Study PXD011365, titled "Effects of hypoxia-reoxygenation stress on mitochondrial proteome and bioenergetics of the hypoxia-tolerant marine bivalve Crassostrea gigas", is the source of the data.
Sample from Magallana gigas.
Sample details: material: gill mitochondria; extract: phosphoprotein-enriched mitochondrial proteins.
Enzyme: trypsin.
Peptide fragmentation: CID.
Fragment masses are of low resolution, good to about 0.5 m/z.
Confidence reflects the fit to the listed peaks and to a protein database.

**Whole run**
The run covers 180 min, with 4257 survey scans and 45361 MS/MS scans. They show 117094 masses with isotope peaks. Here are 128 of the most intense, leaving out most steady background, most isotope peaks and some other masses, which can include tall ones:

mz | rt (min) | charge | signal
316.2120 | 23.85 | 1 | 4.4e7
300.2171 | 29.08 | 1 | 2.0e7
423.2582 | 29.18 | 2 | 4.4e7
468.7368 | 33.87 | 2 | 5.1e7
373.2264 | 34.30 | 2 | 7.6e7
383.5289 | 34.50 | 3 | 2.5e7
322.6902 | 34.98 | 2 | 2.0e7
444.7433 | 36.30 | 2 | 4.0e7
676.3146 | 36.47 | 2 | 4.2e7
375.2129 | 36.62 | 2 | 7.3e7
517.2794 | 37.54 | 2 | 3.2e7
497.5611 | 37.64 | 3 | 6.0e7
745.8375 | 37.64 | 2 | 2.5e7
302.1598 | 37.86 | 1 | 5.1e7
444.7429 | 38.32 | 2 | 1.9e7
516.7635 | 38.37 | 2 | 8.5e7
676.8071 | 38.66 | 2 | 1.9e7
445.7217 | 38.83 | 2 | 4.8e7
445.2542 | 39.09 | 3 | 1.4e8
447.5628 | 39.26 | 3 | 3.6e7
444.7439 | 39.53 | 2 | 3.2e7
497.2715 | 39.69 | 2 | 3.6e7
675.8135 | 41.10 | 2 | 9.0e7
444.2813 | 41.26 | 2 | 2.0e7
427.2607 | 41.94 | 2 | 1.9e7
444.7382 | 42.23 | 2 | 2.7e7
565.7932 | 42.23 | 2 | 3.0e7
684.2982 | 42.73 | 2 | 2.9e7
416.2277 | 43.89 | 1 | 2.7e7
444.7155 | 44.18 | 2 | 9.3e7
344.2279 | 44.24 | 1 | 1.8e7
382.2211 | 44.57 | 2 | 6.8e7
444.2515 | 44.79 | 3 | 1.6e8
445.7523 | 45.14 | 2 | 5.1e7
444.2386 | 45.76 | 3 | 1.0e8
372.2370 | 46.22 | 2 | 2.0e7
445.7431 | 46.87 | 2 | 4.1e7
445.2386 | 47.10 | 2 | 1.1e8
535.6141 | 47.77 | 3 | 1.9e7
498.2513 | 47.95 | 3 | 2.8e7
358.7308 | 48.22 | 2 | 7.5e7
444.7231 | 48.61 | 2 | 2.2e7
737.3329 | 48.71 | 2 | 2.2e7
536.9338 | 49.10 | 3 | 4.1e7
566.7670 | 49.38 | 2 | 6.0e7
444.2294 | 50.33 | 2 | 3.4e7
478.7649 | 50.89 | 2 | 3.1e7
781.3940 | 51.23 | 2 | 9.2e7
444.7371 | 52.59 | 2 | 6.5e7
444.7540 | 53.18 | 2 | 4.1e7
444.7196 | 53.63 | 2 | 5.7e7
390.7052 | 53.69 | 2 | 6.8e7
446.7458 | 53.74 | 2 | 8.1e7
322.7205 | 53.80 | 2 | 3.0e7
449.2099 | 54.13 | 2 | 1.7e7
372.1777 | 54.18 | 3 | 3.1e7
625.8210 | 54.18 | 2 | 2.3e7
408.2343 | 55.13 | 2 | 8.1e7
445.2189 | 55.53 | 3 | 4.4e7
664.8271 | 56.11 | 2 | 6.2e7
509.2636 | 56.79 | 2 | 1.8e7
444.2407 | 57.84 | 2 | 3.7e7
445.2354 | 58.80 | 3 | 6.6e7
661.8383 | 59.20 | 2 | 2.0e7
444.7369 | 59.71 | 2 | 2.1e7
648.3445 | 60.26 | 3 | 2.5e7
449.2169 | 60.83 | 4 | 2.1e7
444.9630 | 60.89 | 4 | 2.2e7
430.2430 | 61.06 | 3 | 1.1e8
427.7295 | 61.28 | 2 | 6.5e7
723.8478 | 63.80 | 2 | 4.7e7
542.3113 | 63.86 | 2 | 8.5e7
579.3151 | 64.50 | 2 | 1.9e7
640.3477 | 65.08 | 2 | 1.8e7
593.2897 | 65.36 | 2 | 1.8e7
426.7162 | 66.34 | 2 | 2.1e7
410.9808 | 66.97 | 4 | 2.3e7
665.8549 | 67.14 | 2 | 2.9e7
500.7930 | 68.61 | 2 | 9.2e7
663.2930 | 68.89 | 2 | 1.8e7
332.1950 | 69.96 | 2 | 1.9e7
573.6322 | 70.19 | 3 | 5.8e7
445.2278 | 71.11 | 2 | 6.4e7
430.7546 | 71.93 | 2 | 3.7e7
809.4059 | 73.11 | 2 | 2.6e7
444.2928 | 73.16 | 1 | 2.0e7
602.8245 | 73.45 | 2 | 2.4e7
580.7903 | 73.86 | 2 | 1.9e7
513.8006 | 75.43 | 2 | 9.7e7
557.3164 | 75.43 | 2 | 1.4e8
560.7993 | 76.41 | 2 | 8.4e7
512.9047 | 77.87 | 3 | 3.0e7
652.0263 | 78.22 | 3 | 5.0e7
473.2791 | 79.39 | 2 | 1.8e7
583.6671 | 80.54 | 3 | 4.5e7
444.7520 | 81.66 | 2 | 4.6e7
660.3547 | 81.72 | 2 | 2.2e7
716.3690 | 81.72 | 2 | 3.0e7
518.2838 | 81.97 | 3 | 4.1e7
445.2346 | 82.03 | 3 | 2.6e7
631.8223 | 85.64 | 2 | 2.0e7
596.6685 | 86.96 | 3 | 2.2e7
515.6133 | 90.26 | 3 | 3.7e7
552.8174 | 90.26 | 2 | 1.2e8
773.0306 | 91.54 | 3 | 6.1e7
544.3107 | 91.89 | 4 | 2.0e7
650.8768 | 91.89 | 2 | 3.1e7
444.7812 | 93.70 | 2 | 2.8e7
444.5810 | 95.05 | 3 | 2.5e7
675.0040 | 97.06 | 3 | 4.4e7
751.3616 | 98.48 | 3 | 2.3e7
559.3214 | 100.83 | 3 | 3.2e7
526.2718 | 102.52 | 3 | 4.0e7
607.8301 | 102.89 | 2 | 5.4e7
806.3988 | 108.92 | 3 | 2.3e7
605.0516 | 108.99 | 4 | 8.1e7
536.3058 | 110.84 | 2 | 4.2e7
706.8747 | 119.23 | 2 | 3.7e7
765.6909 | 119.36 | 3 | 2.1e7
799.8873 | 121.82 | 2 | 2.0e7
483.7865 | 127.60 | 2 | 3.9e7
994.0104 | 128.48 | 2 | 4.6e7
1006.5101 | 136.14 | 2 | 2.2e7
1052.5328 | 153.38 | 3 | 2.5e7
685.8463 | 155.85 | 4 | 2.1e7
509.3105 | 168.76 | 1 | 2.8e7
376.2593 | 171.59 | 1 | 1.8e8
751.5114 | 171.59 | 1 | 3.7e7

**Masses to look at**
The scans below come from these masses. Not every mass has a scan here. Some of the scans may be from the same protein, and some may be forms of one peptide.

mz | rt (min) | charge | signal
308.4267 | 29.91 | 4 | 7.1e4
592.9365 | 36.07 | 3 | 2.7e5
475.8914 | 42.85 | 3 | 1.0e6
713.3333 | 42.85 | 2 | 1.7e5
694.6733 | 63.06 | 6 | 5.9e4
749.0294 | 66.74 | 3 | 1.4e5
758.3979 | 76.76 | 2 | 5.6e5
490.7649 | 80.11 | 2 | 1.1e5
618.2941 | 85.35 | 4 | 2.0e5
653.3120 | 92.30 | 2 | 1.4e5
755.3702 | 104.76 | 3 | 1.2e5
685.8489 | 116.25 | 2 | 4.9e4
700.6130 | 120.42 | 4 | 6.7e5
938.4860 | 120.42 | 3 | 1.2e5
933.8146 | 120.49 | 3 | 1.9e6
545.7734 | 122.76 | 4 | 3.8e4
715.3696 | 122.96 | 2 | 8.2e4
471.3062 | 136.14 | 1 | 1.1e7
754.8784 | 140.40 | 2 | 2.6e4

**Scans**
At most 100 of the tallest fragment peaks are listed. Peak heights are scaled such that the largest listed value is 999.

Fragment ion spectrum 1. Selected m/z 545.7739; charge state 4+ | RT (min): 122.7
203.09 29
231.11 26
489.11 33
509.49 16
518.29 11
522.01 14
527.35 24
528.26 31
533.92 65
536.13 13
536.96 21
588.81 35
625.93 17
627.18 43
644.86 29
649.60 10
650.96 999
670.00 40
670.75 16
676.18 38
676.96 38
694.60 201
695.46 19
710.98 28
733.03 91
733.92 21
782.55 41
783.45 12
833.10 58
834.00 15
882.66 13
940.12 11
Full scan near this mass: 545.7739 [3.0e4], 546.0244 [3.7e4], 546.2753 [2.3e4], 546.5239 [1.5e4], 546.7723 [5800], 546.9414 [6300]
Candidates:
* VMADVTVLTDMWKEEEKR (99%)
Peaks accounted for: 203.09 [a2], 231.11 [b2], 489.11 [y11^3+], 627.18 [y15^3+], 650.96 [y16^3+], 676.18 [y10^2+], 694.60 [y17^3+], 733.03 [y11^2+], 782.55 [y12^2+], 833.10 [y13^2+]

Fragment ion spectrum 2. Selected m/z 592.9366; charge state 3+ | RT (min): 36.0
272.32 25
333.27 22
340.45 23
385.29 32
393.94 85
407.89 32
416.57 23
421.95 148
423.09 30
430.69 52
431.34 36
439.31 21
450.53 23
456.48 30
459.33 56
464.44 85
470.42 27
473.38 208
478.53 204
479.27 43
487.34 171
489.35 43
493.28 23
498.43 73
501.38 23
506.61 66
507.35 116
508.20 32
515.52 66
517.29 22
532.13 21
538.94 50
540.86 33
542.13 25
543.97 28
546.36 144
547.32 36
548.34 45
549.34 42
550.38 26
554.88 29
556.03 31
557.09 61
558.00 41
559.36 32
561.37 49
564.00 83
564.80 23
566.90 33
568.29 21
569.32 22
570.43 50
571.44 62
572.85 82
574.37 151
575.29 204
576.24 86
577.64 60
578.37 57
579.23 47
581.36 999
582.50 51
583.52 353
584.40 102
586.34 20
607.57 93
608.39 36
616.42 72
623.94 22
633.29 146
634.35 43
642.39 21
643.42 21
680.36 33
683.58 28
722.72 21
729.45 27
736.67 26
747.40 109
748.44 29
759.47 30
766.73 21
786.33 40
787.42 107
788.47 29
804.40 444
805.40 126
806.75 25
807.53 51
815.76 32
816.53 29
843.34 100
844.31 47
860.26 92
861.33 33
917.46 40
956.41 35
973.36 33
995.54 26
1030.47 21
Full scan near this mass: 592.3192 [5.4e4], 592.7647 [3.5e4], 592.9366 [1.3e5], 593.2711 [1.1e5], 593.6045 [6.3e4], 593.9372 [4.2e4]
Candidates:
* QMEHGNYLGNSGENVK (99%)
Peaks accounted for: 393.94 [y8-H2O^2+], 487.34 [b8^2+], 489.35 [y4], 546.36 [y5], 547.32 [y5 isotope], 564.00 [b10-H2O^2+], 572.85 [b10^2+], 583.52 [b5], 584.40 [b5 isotope], 633.29 [y6], 634.35 [y6 isotope], 747.40 [y7], 748.44 [y7 isotope], 787.42 [y8-NH3], 788.47 [y8-NH3 isotope], 804.40 [y8], 805.40 [y8 isotope], 843.34 [b7-NH3], 844.31 [b7-NH3 isotope], 860.26 [b7], 861.33 [b7 isotope], 917.46 [y9], 973.36 [b8], 1030.47 [b9]

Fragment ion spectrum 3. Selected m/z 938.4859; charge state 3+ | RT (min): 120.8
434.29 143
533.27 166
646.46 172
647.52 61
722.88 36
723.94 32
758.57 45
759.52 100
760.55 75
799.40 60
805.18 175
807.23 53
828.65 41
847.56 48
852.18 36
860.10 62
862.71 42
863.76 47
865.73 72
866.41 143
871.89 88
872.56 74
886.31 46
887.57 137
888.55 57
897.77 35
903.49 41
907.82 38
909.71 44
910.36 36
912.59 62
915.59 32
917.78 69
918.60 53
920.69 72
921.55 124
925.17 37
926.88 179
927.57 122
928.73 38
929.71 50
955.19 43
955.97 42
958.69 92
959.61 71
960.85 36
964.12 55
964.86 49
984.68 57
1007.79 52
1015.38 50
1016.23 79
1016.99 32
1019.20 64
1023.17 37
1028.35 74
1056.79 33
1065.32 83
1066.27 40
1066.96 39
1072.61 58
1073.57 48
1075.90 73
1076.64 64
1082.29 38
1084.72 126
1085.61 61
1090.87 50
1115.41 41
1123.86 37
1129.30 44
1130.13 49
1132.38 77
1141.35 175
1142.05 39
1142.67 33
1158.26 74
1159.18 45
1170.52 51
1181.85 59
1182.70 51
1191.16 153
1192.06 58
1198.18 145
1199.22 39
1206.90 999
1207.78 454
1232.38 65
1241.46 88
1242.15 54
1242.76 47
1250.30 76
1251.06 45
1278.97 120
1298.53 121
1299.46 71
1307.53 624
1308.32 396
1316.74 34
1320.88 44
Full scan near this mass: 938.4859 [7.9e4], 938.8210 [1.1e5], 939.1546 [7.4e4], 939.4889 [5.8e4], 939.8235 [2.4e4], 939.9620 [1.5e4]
Candidates:
* SIGGSPGEVIC[+71.0371]QVAKDENAQLIVTGTR (70%)
Peaks accounted for: 434.29 [y4], 533.27 [y5], 646.46 [y6], 647.52 [y6 isotope], 759.52 [y7], 805.18 [y22^3+], 887.57 [y8], 888.55 [y8 isotope], 958.69 [y9], 959.61 [y9 isotope], 1065.32 [y19^2+], 1072.61 [y10], 1073.57 [y10 isotope], 1084.72 [b21^2+], 1141.35 [b22^2+], 1206.90 [y22^2+], 1241.46 [b24^2+ or y23-H2O^2+], 1278.97 [y24^2+], 1307.53 [y25^2+], 1316.74 [y12]

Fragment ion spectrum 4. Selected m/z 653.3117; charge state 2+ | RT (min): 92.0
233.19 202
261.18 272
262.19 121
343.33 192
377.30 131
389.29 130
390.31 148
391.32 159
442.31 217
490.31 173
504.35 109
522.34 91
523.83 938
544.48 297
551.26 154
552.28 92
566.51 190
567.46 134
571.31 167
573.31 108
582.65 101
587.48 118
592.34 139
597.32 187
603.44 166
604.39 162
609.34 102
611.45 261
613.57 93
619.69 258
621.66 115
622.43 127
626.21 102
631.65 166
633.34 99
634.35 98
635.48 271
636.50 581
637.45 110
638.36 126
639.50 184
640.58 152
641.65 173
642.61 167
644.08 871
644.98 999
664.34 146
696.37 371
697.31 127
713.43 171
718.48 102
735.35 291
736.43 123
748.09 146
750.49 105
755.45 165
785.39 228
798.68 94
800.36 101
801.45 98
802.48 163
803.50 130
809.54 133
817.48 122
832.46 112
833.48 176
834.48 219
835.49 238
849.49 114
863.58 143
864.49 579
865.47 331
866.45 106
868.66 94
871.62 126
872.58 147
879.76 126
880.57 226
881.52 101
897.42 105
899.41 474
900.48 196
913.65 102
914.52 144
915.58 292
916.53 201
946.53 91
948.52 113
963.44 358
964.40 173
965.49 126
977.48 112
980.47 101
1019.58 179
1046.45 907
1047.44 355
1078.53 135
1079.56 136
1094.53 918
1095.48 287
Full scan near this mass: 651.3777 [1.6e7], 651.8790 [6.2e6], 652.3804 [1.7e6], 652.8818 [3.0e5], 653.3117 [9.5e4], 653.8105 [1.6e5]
Candidates:
* DGGLVEALDDSSK (99%)
Peaks accounted for: 343.33 [b4], 442.31 [b5], 551.26 [y5], 571.31 [b6], 644.08 [prec-H2O^2+], 664.34 [y6], 735.35 [y7], 736.43 [y7 isotope], 755.45 [b8], 864.49 [y8], 865.47 [y8 isotope], 963.44 [y9], 964.40 [y9 isotope]

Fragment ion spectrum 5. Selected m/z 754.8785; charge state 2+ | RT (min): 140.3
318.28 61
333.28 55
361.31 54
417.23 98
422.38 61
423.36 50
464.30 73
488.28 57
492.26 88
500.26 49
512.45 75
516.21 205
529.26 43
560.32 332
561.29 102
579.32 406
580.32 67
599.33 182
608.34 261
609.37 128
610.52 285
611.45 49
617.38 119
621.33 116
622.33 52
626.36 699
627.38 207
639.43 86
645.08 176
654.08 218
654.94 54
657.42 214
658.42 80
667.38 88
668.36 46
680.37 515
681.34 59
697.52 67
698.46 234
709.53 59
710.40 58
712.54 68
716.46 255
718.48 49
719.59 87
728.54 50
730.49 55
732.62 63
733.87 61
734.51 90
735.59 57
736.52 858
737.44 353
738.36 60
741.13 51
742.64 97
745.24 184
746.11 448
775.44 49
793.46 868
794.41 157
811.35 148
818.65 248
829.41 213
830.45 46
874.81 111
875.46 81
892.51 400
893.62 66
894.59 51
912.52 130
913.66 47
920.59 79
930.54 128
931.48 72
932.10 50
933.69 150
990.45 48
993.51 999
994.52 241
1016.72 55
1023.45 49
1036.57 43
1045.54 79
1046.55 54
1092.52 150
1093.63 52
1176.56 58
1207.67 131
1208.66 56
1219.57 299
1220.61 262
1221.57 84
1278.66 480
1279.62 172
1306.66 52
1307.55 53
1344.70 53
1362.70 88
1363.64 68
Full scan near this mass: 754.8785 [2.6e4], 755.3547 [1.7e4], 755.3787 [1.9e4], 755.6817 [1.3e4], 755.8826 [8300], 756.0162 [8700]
Candidates:
* VMADVTVLTDMWK (99%)
Peaks accounted for: 333.28 [y2], 417.23 [b4], 464.30 [y3], 488.28 [a5], 516.21 [b5], 579.32 [y4], 580.32 [y4 isotope], 599.33 [b6-H2O], 617.38 [b6], 680.37 [y5], 681.34 [y5 isotope], 698.46 [b7-H2O], 716.46 [b7], 746.11 [prec-H2O^2+], 775.44 [y6-H2O], 793.46 [y6], 794.41 [y6 isotope], 829.41 [b8], 830.45 [b8 isotope], 875.46 [y7-NH3], 892.51 [y7], 893.62 [y7 isotope], 912.52 [b9-H2O], 913.66 [b9-H2O isotope], 930.54 [b9], 931.48 [b9 isotope], 993.51 [y8], 994.52 [y8 isotope], 1045.54 [b10], 1046.55 [b10 isotope], 1092.52 [y9], 1093.63 [y9 isotope], 1176.56 [b11], 1207.67 [y10], 1208.66 [y10 isotope], 1278.66 [y11], 1279.62 [y11 isotope], 1344.70 [b12-H2O], 1362.70 [b12], 1363.64 [b12 isotope]

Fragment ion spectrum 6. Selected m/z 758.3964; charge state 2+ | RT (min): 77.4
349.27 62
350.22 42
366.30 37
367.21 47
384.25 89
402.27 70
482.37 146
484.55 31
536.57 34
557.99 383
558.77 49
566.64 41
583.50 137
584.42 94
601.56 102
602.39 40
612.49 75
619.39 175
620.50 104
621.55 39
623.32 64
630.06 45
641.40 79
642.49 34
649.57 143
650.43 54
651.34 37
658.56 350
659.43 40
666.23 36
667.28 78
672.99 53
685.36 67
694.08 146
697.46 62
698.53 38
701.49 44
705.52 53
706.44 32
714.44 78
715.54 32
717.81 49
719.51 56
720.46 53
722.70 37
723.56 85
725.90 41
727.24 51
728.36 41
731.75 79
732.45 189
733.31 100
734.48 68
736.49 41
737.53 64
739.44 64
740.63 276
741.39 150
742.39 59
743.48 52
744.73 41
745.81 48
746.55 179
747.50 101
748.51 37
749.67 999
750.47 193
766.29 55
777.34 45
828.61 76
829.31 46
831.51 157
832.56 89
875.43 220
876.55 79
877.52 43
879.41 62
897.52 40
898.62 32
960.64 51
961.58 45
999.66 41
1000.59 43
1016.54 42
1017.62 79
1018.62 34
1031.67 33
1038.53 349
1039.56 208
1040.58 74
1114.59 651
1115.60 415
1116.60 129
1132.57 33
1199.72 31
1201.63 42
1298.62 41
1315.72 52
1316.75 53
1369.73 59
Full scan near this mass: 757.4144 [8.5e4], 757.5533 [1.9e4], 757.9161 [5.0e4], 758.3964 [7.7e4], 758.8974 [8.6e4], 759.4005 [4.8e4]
Candidates:
* SIGGSPGEVIC[+71.0371]QVAK (70%)
Peaks accounted for: 384.25 [b5-H2O], 402.27 [b5], 557.99 [y10^2+], 601.56 [y11^2+], 619.39 [y5], 649.57 [y13-H2O^2+], 658.56 [y13^2+], 667.28 [b8-H2O], 685.36 [b8], 714.44 [y6-H2O], 715.54 [y6-H2O isotope], 732.45 [y6], 733.31 [y6 isotope], 749.67 [prec-H2O^2+], 831.51 [y7], 832.56 [y7 isotope], 879.41 [b10-H2O], 897.52 [b10], 960.64 [y8], 1000.59 [y9-NH3], 1017.62 [y9], 1018.62 [y9 isotope], 1114.59 [y10], 1115.60 [y10 isotope], 1199.72 [b12], 1201.63 [y11], 1315.72 [y13], 1316.75 [y13 isotope], 1369.73 [b14]

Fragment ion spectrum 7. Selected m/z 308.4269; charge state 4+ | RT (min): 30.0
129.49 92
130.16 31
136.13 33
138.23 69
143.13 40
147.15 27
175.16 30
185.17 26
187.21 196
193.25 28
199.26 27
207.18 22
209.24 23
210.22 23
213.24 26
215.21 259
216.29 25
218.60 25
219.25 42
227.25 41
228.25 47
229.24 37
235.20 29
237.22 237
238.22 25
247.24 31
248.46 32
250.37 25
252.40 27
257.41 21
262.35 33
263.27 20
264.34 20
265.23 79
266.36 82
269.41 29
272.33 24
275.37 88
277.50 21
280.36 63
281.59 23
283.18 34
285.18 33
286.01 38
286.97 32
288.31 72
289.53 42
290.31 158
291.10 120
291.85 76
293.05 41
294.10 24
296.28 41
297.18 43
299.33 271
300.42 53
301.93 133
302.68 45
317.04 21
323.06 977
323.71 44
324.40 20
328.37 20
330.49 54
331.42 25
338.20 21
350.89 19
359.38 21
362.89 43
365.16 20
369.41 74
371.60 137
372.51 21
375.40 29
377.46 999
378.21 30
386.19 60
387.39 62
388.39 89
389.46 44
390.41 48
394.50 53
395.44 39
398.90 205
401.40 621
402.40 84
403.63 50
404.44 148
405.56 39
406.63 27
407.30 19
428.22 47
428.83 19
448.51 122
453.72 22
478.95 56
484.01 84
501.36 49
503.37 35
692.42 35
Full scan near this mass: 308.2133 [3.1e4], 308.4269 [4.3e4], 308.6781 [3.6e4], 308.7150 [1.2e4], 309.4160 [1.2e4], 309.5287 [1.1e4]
Candidates:
* TYAVHGVLDKK (99%)
Peaks accounted for: 136.13 [imm(Y)], 147.15 [y1], 237.22 [a2], 266.36 [y7^3+], 275.37 [y2], 299.33 [y8^3+], 301.93 [y5^2+], 323.06 [y9^3+], 377.46 [y10^3+], 398.90 [y7^2+], 448.51 [y8^2+], 484.01 [y9^2+], 503.37 [y4]

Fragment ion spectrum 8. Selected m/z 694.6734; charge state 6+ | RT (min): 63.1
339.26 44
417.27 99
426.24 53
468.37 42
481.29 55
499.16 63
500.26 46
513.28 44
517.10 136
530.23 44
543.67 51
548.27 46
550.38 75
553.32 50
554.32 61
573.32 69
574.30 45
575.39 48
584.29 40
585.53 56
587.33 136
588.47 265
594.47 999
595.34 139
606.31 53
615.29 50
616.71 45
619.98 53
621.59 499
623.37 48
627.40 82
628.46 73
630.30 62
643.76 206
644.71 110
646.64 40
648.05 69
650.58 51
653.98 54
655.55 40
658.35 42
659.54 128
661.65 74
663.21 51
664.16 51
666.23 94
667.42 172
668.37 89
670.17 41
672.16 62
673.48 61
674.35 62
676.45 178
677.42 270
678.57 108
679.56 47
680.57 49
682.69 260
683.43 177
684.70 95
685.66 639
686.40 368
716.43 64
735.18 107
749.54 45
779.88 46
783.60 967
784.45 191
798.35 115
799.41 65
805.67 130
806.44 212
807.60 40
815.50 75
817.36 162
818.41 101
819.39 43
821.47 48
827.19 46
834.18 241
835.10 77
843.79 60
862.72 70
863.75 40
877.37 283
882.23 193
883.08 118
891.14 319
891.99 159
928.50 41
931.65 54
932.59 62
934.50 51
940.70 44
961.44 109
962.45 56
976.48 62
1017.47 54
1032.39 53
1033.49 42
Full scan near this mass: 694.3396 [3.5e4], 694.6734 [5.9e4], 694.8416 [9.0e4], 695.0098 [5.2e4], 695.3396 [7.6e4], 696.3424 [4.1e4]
Candidates: no confident match

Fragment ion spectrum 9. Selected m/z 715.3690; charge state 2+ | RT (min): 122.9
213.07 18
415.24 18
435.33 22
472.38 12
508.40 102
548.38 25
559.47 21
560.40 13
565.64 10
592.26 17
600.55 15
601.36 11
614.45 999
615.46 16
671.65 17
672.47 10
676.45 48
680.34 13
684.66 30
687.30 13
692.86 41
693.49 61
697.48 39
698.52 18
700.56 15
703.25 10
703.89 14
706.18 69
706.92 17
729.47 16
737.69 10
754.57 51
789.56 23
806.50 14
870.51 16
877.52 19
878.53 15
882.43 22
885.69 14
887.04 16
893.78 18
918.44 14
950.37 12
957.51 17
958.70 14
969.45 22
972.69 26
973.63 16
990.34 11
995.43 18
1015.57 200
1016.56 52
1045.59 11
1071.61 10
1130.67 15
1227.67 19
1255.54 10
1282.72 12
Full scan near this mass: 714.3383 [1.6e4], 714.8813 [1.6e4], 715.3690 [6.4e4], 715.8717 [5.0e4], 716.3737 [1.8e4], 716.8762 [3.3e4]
Candidates:
* SDPDPELQLFLR (99%)
Peaks accounted for: 435.33 [y3], 508.40 [y8^2+], 548.38 [y4], 614.45 [y10^2+], 676.45 [y5], 789.56 [y6], 882.43 [b8], 1015.57 [y8], 1016.56 [y8 isotope]

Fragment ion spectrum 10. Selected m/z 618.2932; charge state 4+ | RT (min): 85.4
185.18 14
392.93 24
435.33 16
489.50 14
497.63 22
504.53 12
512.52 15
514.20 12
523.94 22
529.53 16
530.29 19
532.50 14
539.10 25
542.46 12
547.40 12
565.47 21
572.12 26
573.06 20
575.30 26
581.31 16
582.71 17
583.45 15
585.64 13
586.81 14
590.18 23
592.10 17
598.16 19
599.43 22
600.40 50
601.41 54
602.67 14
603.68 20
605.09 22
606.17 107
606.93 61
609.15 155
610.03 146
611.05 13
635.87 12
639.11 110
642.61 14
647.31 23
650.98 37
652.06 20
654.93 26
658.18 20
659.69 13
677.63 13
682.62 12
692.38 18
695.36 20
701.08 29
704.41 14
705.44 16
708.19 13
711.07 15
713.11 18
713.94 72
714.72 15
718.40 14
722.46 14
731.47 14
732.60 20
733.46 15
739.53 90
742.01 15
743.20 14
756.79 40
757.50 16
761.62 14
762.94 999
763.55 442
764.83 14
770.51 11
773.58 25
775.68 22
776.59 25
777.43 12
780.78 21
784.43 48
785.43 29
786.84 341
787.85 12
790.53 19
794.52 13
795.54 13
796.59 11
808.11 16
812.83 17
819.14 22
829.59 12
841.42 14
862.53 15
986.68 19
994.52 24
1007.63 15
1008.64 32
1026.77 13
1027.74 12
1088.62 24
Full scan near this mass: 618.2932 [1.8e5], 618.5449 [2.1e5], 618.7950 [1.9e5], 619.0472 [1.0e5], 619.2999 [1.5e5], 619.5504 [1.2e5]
Candidates: no confident match

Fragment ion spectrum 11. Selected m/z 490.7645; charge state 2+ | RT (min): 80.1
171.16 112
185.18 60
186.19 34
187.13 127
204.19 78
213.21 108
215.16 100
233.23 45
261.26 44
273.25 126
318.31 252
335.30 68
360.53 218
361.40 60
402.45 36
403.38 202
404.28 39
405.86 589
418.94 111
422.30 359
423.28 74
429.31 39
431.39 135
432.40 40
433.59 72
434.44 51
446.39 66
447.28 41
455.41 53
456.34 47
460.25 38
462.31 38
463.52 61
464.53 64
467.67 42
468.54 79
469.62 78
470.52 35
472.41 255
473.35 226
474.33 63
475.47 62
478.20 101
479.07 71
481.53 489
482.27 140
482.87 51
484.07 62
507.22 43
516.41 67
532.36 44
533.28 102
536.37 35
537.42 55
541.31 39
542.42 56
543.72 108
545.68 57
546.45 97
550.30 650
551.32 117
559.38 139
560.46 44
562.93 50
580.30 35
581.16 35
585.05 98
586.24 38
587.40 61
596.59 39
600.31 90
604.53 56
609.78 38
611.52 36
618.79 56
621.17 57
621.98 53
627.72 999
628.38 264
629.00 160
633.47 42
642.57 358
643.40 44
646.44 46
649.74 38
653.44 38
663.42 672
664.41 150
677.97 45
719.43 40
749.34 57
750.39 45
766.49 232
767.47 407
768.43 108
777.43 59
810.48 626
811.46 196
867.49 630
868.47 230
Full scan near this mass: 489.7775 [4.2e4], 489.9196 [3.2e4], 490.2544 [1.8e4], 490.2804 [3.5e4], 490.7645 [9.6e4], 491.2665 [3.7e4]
Candidates:
* IGFLQSMGK (99%)
Peaks accounted for: 171.16 [b2], 187.13 [y2-NH3], 204.19 [y2], 318.31 [b3], 335.30 [y3], 405.86 [y7^2+], 422.30 [y4], 423.28 [y4 isotope], 431.39 [b4], 432.40 [b4 isotope], 481.53 [prec-H2O^2+], 532.36 [y5-H2O], 533.28 [y5-NH3], 542.42 [b5-NH3], 550.30 [y5], 551.32 [y5 isotope], 559.38 [b5], 560.46 [b5 isotope], 628.38 [b6-H2O], 646.44 [b6], 663.42 [y6], 664.41 [y6 isotope], 777.43 [b7], 810.48 [y7], 811.46 [y7 isotope], 867.49 [y8], 868.47 [y8 isotope]

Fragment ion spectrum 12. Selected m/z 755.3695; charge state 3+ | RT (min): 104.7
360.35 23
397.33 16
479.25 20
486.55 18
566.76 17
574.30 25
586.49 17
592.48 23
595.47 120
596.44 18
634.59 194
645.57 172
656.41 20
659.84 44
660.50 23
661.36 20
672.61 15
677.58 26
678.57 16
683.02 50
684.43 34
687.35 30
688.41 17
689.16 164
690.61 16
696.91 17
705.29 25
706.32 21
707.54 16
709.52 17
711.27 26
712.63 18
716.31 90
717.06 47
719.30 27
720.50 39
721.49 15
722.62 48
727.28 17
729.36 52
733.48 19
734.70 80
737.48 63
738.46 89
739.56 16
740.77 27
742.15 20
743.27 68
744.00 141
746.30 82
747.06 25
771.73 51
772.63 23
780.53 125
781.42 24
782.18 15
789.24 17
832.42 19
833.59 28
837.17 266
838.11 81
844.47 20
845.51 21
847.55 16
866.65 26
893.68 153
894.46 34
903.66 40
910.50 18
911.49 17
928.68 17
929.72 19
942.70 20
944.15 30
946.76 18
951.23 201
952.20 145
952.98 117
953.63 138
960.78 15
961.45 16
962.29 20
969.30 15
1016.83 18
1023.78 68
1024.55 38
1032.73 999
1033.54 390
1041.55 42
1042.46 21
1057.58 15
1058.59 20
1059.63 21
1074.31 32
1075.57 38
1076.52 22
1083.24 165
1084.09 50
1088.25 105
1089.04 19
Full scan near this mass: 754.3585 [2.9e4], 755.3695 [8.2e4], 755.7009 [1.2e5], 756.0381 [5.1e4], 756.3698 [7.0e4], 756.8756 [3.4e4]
Candidates:
* VTYDLIQLEGC[+57.0215]KDGTYNFK (99%)
Peaks accounted for: 574.30 [b5-H2O], 595.47 [y10^2+], 634.59 [y16^3+], 659.84 [y11^2+], 687.35 [b6-H2O], 688.41 [b6-H2O isotope], 705.29 [b6], 716.31 [y12^2+], 729.36 [y6], 780.53 [y13^2+], 833.59 [b7], 837.17 [y14^2+], 893.68 [y15^2+], 951.23 [y16^2+], 1032.73 [y17^2+], 1059.63 [b18^2+], 1075.57 [b9], 1076.52 [b9 isotope], 1083.24 [y18^2+]

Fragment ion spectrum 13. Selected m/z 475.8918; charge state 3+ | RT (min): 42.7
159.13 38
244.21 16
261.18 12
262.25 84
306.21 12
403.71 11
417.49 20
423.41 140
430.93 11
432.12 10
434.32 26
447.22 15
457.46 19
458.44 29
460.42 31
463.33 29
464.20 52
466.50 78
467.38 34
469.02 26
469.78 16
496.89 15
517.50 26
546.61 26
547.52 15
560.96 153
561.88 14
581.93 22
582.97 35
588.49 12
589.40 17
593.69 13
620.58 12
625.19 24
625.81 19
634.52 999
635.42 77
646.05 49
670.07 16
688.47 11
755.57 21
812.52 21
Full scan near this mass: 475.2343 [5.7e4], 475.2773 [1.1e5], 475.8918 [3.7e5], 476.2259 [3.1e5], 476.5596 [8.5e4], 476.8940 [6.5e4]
Candidates:
* SAFSNLKDEGDSR (99%)
Peaks accounted for: 159.13 [b2], 262.25 [y2], 423.41 [b8-H2O^2+ or y11^3+], 434.32 [y4], 460.42 [y8^2+], 517.50 [y9^2+], 560.96 [y10^2+], 582.97 [b11^2+], 634.52 [y11^2+]

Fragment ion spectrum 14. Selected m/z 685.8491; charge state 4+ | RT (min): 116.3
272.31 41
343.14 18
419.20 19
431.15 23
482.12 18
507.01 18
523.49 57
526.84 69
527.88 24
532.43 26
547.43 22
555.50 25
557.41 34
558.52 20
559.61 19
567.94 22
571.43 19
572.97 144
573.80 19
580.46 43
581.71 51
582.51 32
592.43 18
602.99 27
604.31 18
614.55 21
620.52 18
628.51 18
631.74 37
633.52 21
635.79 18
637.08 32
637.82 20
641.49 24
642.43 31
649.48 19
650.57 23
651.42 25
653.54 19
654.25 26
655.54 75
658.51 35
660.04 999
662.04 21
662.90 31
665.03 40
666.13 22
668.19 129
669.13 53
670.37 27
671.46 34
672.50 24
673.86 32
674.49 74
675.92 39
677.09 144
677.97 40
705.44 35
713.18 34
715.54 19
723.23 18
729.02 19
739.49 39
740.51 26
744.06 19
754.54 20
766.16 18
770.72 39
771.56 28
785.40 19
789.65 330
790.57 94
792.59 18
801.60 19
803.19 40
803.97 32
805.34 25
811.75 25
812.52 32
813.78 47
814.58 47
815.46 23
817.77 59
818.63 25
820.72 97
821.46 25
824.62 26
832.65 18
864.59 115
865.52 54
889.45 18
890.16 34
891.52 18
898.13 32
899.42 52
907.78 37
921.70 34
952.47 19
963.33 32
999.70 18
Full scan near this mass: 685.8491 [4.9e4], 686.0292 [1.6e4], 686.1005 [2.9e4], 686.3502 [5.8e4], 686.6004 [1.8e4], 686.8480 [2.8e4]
Candidates:
* KANFPLEVITSDYVTC[+57.0215]GTSIRDPR isolated at M+1 (75%)
Peaks accounted for: 572.97 [y10-H2O^2+], 671.46 [b6], 789.65 [b14^2+], 864.59 [y15^2+], 899.42 [b8]

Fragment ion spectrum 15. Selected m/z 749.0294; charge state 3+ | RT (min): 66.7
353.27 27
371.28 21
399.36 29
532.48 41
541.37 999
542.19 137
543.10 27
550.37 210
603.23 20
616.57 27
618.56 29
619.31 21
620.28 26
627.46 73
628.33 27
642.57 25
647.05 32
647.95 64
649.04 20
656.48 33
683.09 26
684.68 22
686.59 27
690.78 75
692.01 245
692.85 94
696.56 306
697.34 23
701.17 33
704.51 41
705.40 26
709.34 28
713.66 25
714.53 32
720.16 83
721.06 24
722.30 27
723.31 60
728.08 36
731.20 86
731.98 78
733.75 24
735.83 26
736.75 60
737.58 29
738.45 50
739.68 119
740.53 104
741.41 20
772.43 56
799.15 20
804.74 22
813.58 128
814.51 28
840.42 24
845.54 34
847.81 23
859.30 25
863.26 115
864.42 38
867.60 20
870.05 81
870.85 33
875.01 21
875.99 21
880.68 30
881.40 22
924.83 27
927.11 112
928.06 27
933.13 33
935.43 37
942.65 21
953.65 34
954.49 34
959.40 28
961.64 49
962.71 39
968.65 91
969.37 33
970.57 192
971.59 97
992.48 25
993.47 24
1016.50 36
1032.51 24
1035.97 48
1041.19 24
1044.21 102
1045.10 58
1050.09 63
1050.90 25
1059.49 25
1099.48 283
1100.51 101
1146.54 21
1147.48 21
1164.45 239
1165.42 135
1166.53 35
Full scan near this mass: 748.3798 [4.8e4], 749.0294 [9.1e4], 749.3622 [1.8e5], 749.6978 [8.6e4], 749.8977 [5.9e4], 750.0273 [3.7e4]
Against scan 13, this peptide measures about 819.41 Da heavier. Moved by the same mass, divided by the ion's charge: that scan's y8^2+ to 870.05 (y15^2+ here), y9^2+ to 927.11 (y16^2+ here), y10^2+ to 970.57 (y17^2+ here), y11^2+ to 1044.21 (y18^2+ here).
Candidates:
* SAFSNLKDEGDSRETLNAYK (99%)
Peaks accounted for: 541.37 [y9^2+], 620.28 [b6], 692.01 [y12^2+], 696.56 [y18^3+], 709.34 [y6], 720.16 [y19^3+], 813.58 [y14^2+], 863.26 [b8], 864.42 [b8 isotope], 870.05 [y15^2+], 927.11 [y16^2+], 968.65 [b18^2+], 970.57 [y17^2+], 992.48 [b9], 1044.21 [y18^2+], 1164.45 [b11], 1165.42 [b11 isotope]

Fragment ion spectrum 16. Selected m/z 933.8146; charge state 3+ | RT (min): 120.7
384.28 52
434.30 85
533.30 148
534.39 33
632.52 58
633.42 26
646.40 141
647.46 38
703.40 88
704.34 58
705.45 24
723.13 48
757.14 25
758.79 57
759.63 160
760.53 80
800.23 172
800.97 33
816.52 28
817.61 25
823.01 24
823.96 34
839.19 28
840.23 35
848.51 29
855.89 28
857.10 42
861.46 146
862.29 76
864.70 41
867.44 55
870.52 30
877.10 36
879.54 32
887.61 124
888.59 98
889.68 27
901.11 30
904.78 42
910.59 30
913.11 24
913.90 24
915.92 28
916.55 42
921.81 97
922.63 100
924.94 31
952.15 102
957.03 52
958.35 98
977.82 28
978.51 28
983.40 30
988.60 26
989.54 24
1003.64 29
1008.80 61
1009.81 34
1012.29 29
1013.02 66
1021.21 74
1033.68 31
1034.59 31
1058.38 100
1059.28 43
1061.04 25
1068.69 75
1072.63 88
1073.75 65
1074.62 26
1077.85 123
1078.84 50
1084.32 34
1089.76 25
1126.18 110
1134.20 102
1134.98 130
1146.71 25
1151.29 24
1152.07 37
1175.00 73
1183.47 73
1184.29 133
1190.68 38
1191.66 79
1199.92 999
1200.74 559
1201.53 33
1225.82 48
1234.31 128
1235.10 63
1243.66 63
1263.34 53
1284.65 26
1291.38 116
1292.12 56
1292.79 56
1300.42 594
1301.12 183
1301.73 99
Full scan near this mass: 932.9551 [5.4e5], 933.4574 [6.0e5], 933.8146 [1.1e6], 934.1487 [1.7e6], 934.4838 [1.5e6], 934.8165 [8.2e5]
Candidates:
* SIGGSPGEVIC[+57.0215]QVAKDENAQLIVTGTR (99%)
Peaks accounted for: 434.30 [y4], 533.30 [y5], 534.39 [y5 isotope], 646.40 [y6], 647.46 [y6 isotope], 759.63 [y7], 760.53 [y7 isotope], 800.23 [b16^2+ or y22^3+], 870.52 [y8-NH3], 887.61 [y8], 921.81 [b18^2+], 952.15 [y17^2+], 1058.38 [y19^2+], 1072.63 [y10], 1073.75 [y10 isotope], 1077.85 [b21^2+], 1134.20 [b22^2+], 1199.92 [y22^2+], 1234.31 [b24^2+ or y23-H2O^2+], 1284.65 [b13], 1291.38 [y25-H2O^2+], 1300.42 [y25^2+]

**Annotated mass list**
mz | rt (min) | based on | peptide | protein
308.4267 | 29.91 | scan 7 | TYAVHGVLDKK | SH3 domain-containing protein (A0A8W8IW86)
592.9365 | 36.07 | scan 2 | QMEHGNYLGNSGENVK | Fascin (A0A8W8NIX7)
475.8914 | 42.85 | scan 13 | SAFSNLKDEGDSR | Small ribosomal subunit protein mS35 mitochondrial conserved domain-containing protein (A0A8W8JKB5)
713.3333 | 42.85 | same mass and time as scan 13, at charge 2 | SAFSNLKDEGDSR | Small ribosomal subunit protein mS35 mitochondrial conserved domain-containing protein (A0A8W8JKB5)
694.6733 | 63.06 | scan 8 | not assigned | -
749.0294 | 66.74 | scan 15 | SAFSNLKDEGDSRETLNAYK | Small ribosomal subunit protein mS35 mitochondrial conserved domain-containing protein (A0A8W8JKB5)
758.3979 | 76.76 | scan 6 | SIGGSPGEVIC[+71.0371]QVAK (uncertain) | UspA domain-containing protein (A0A8W8MWU0), if the peptide is right
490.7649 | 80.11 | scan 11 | IGFLQSMGK | Uncharacterized protein (A0A8W8JAK6)
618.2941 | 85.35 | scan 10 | not assigned | -
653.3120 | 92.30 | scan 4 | DGGLVEALDDSSK | Fascin (A0A8W8NIX7)
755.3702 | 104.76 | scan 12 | VTYDLIQLEGC[+57.0215]KDGTYNFK | Fascin (A0A8W8NIX7)
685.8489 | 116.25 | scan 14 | KANFPLEVITSDYVTC[+57.0215]GTSIRDPR isolated at M+1 (uncertain) | Small ribosomal subunit protein mS35 mitochondrial conserved domain-containing protein (A0A8W8JKB5), if the peptide is right
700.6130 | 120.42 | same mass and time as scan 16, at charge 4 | SIGGSPGEVIC[+57.0215]QVAKDENAQLIVTGTR | UspA domain-containing protein (A0A8W8MWU0)
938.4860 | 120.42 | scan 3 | SIGGSPGEVIC[+71.0371]QVAKDENAQLIVTGTR (uncertain) | UspA domain-containing protein (A0A8W8MWU0), if the peptide is right
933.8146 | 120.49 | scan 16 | SIGGSPGEVIC[+57.0215]QVAKDENAQLIVTGTR | UspA domain-containing protein (A0A8W8MWU0)
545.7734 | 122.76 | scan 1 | VMADVTVLTDMWKEEEKR | UspA domain-containing protein (A0A8W8MWU0)
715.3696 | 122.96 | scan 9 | SDPDPELQLFLR | Uncharacterized protein (A0A8W8JAK6) (or a close relative)
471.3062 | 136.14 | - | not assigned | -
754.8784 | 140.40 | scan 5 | VMADVTVLTDMWK | UspA domain-containing protein (A0A8W8MWU0)

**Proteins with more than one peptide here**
- Scans 1, 5 and 16: 3 peptides of UspA domain-containing protein (A0A8W8MWU0, Magallana gigas). These scans cover residues 234-251 and 274-300 of its 336 residues. Scans 3 and 6 may belong here too.
- Scans 2, 4 and 12: 3 peptides of Fascin (A0A8W8NIX7, Magallana gigas). These scans cover residues 108-123, 199-211 and 413-431 of its 508 residues.
- Scans 9 and 11: 2 peptides of Uncharacterized protein (A0A8W8JAK6, Magallana gigas). These scans cover residues 220-240 of its 532 residues. 1 of the peptides could also come from a close relative.
- Scans 13 and 15: 2 peptides of Small ribosomal subunit protein mS35 mitochondrial conserved domain-containing protein (A0A8W8JKB5, Magallana gigas). These scans cover residues 322-341 of its 350 residues. Scan 14 may belong here too.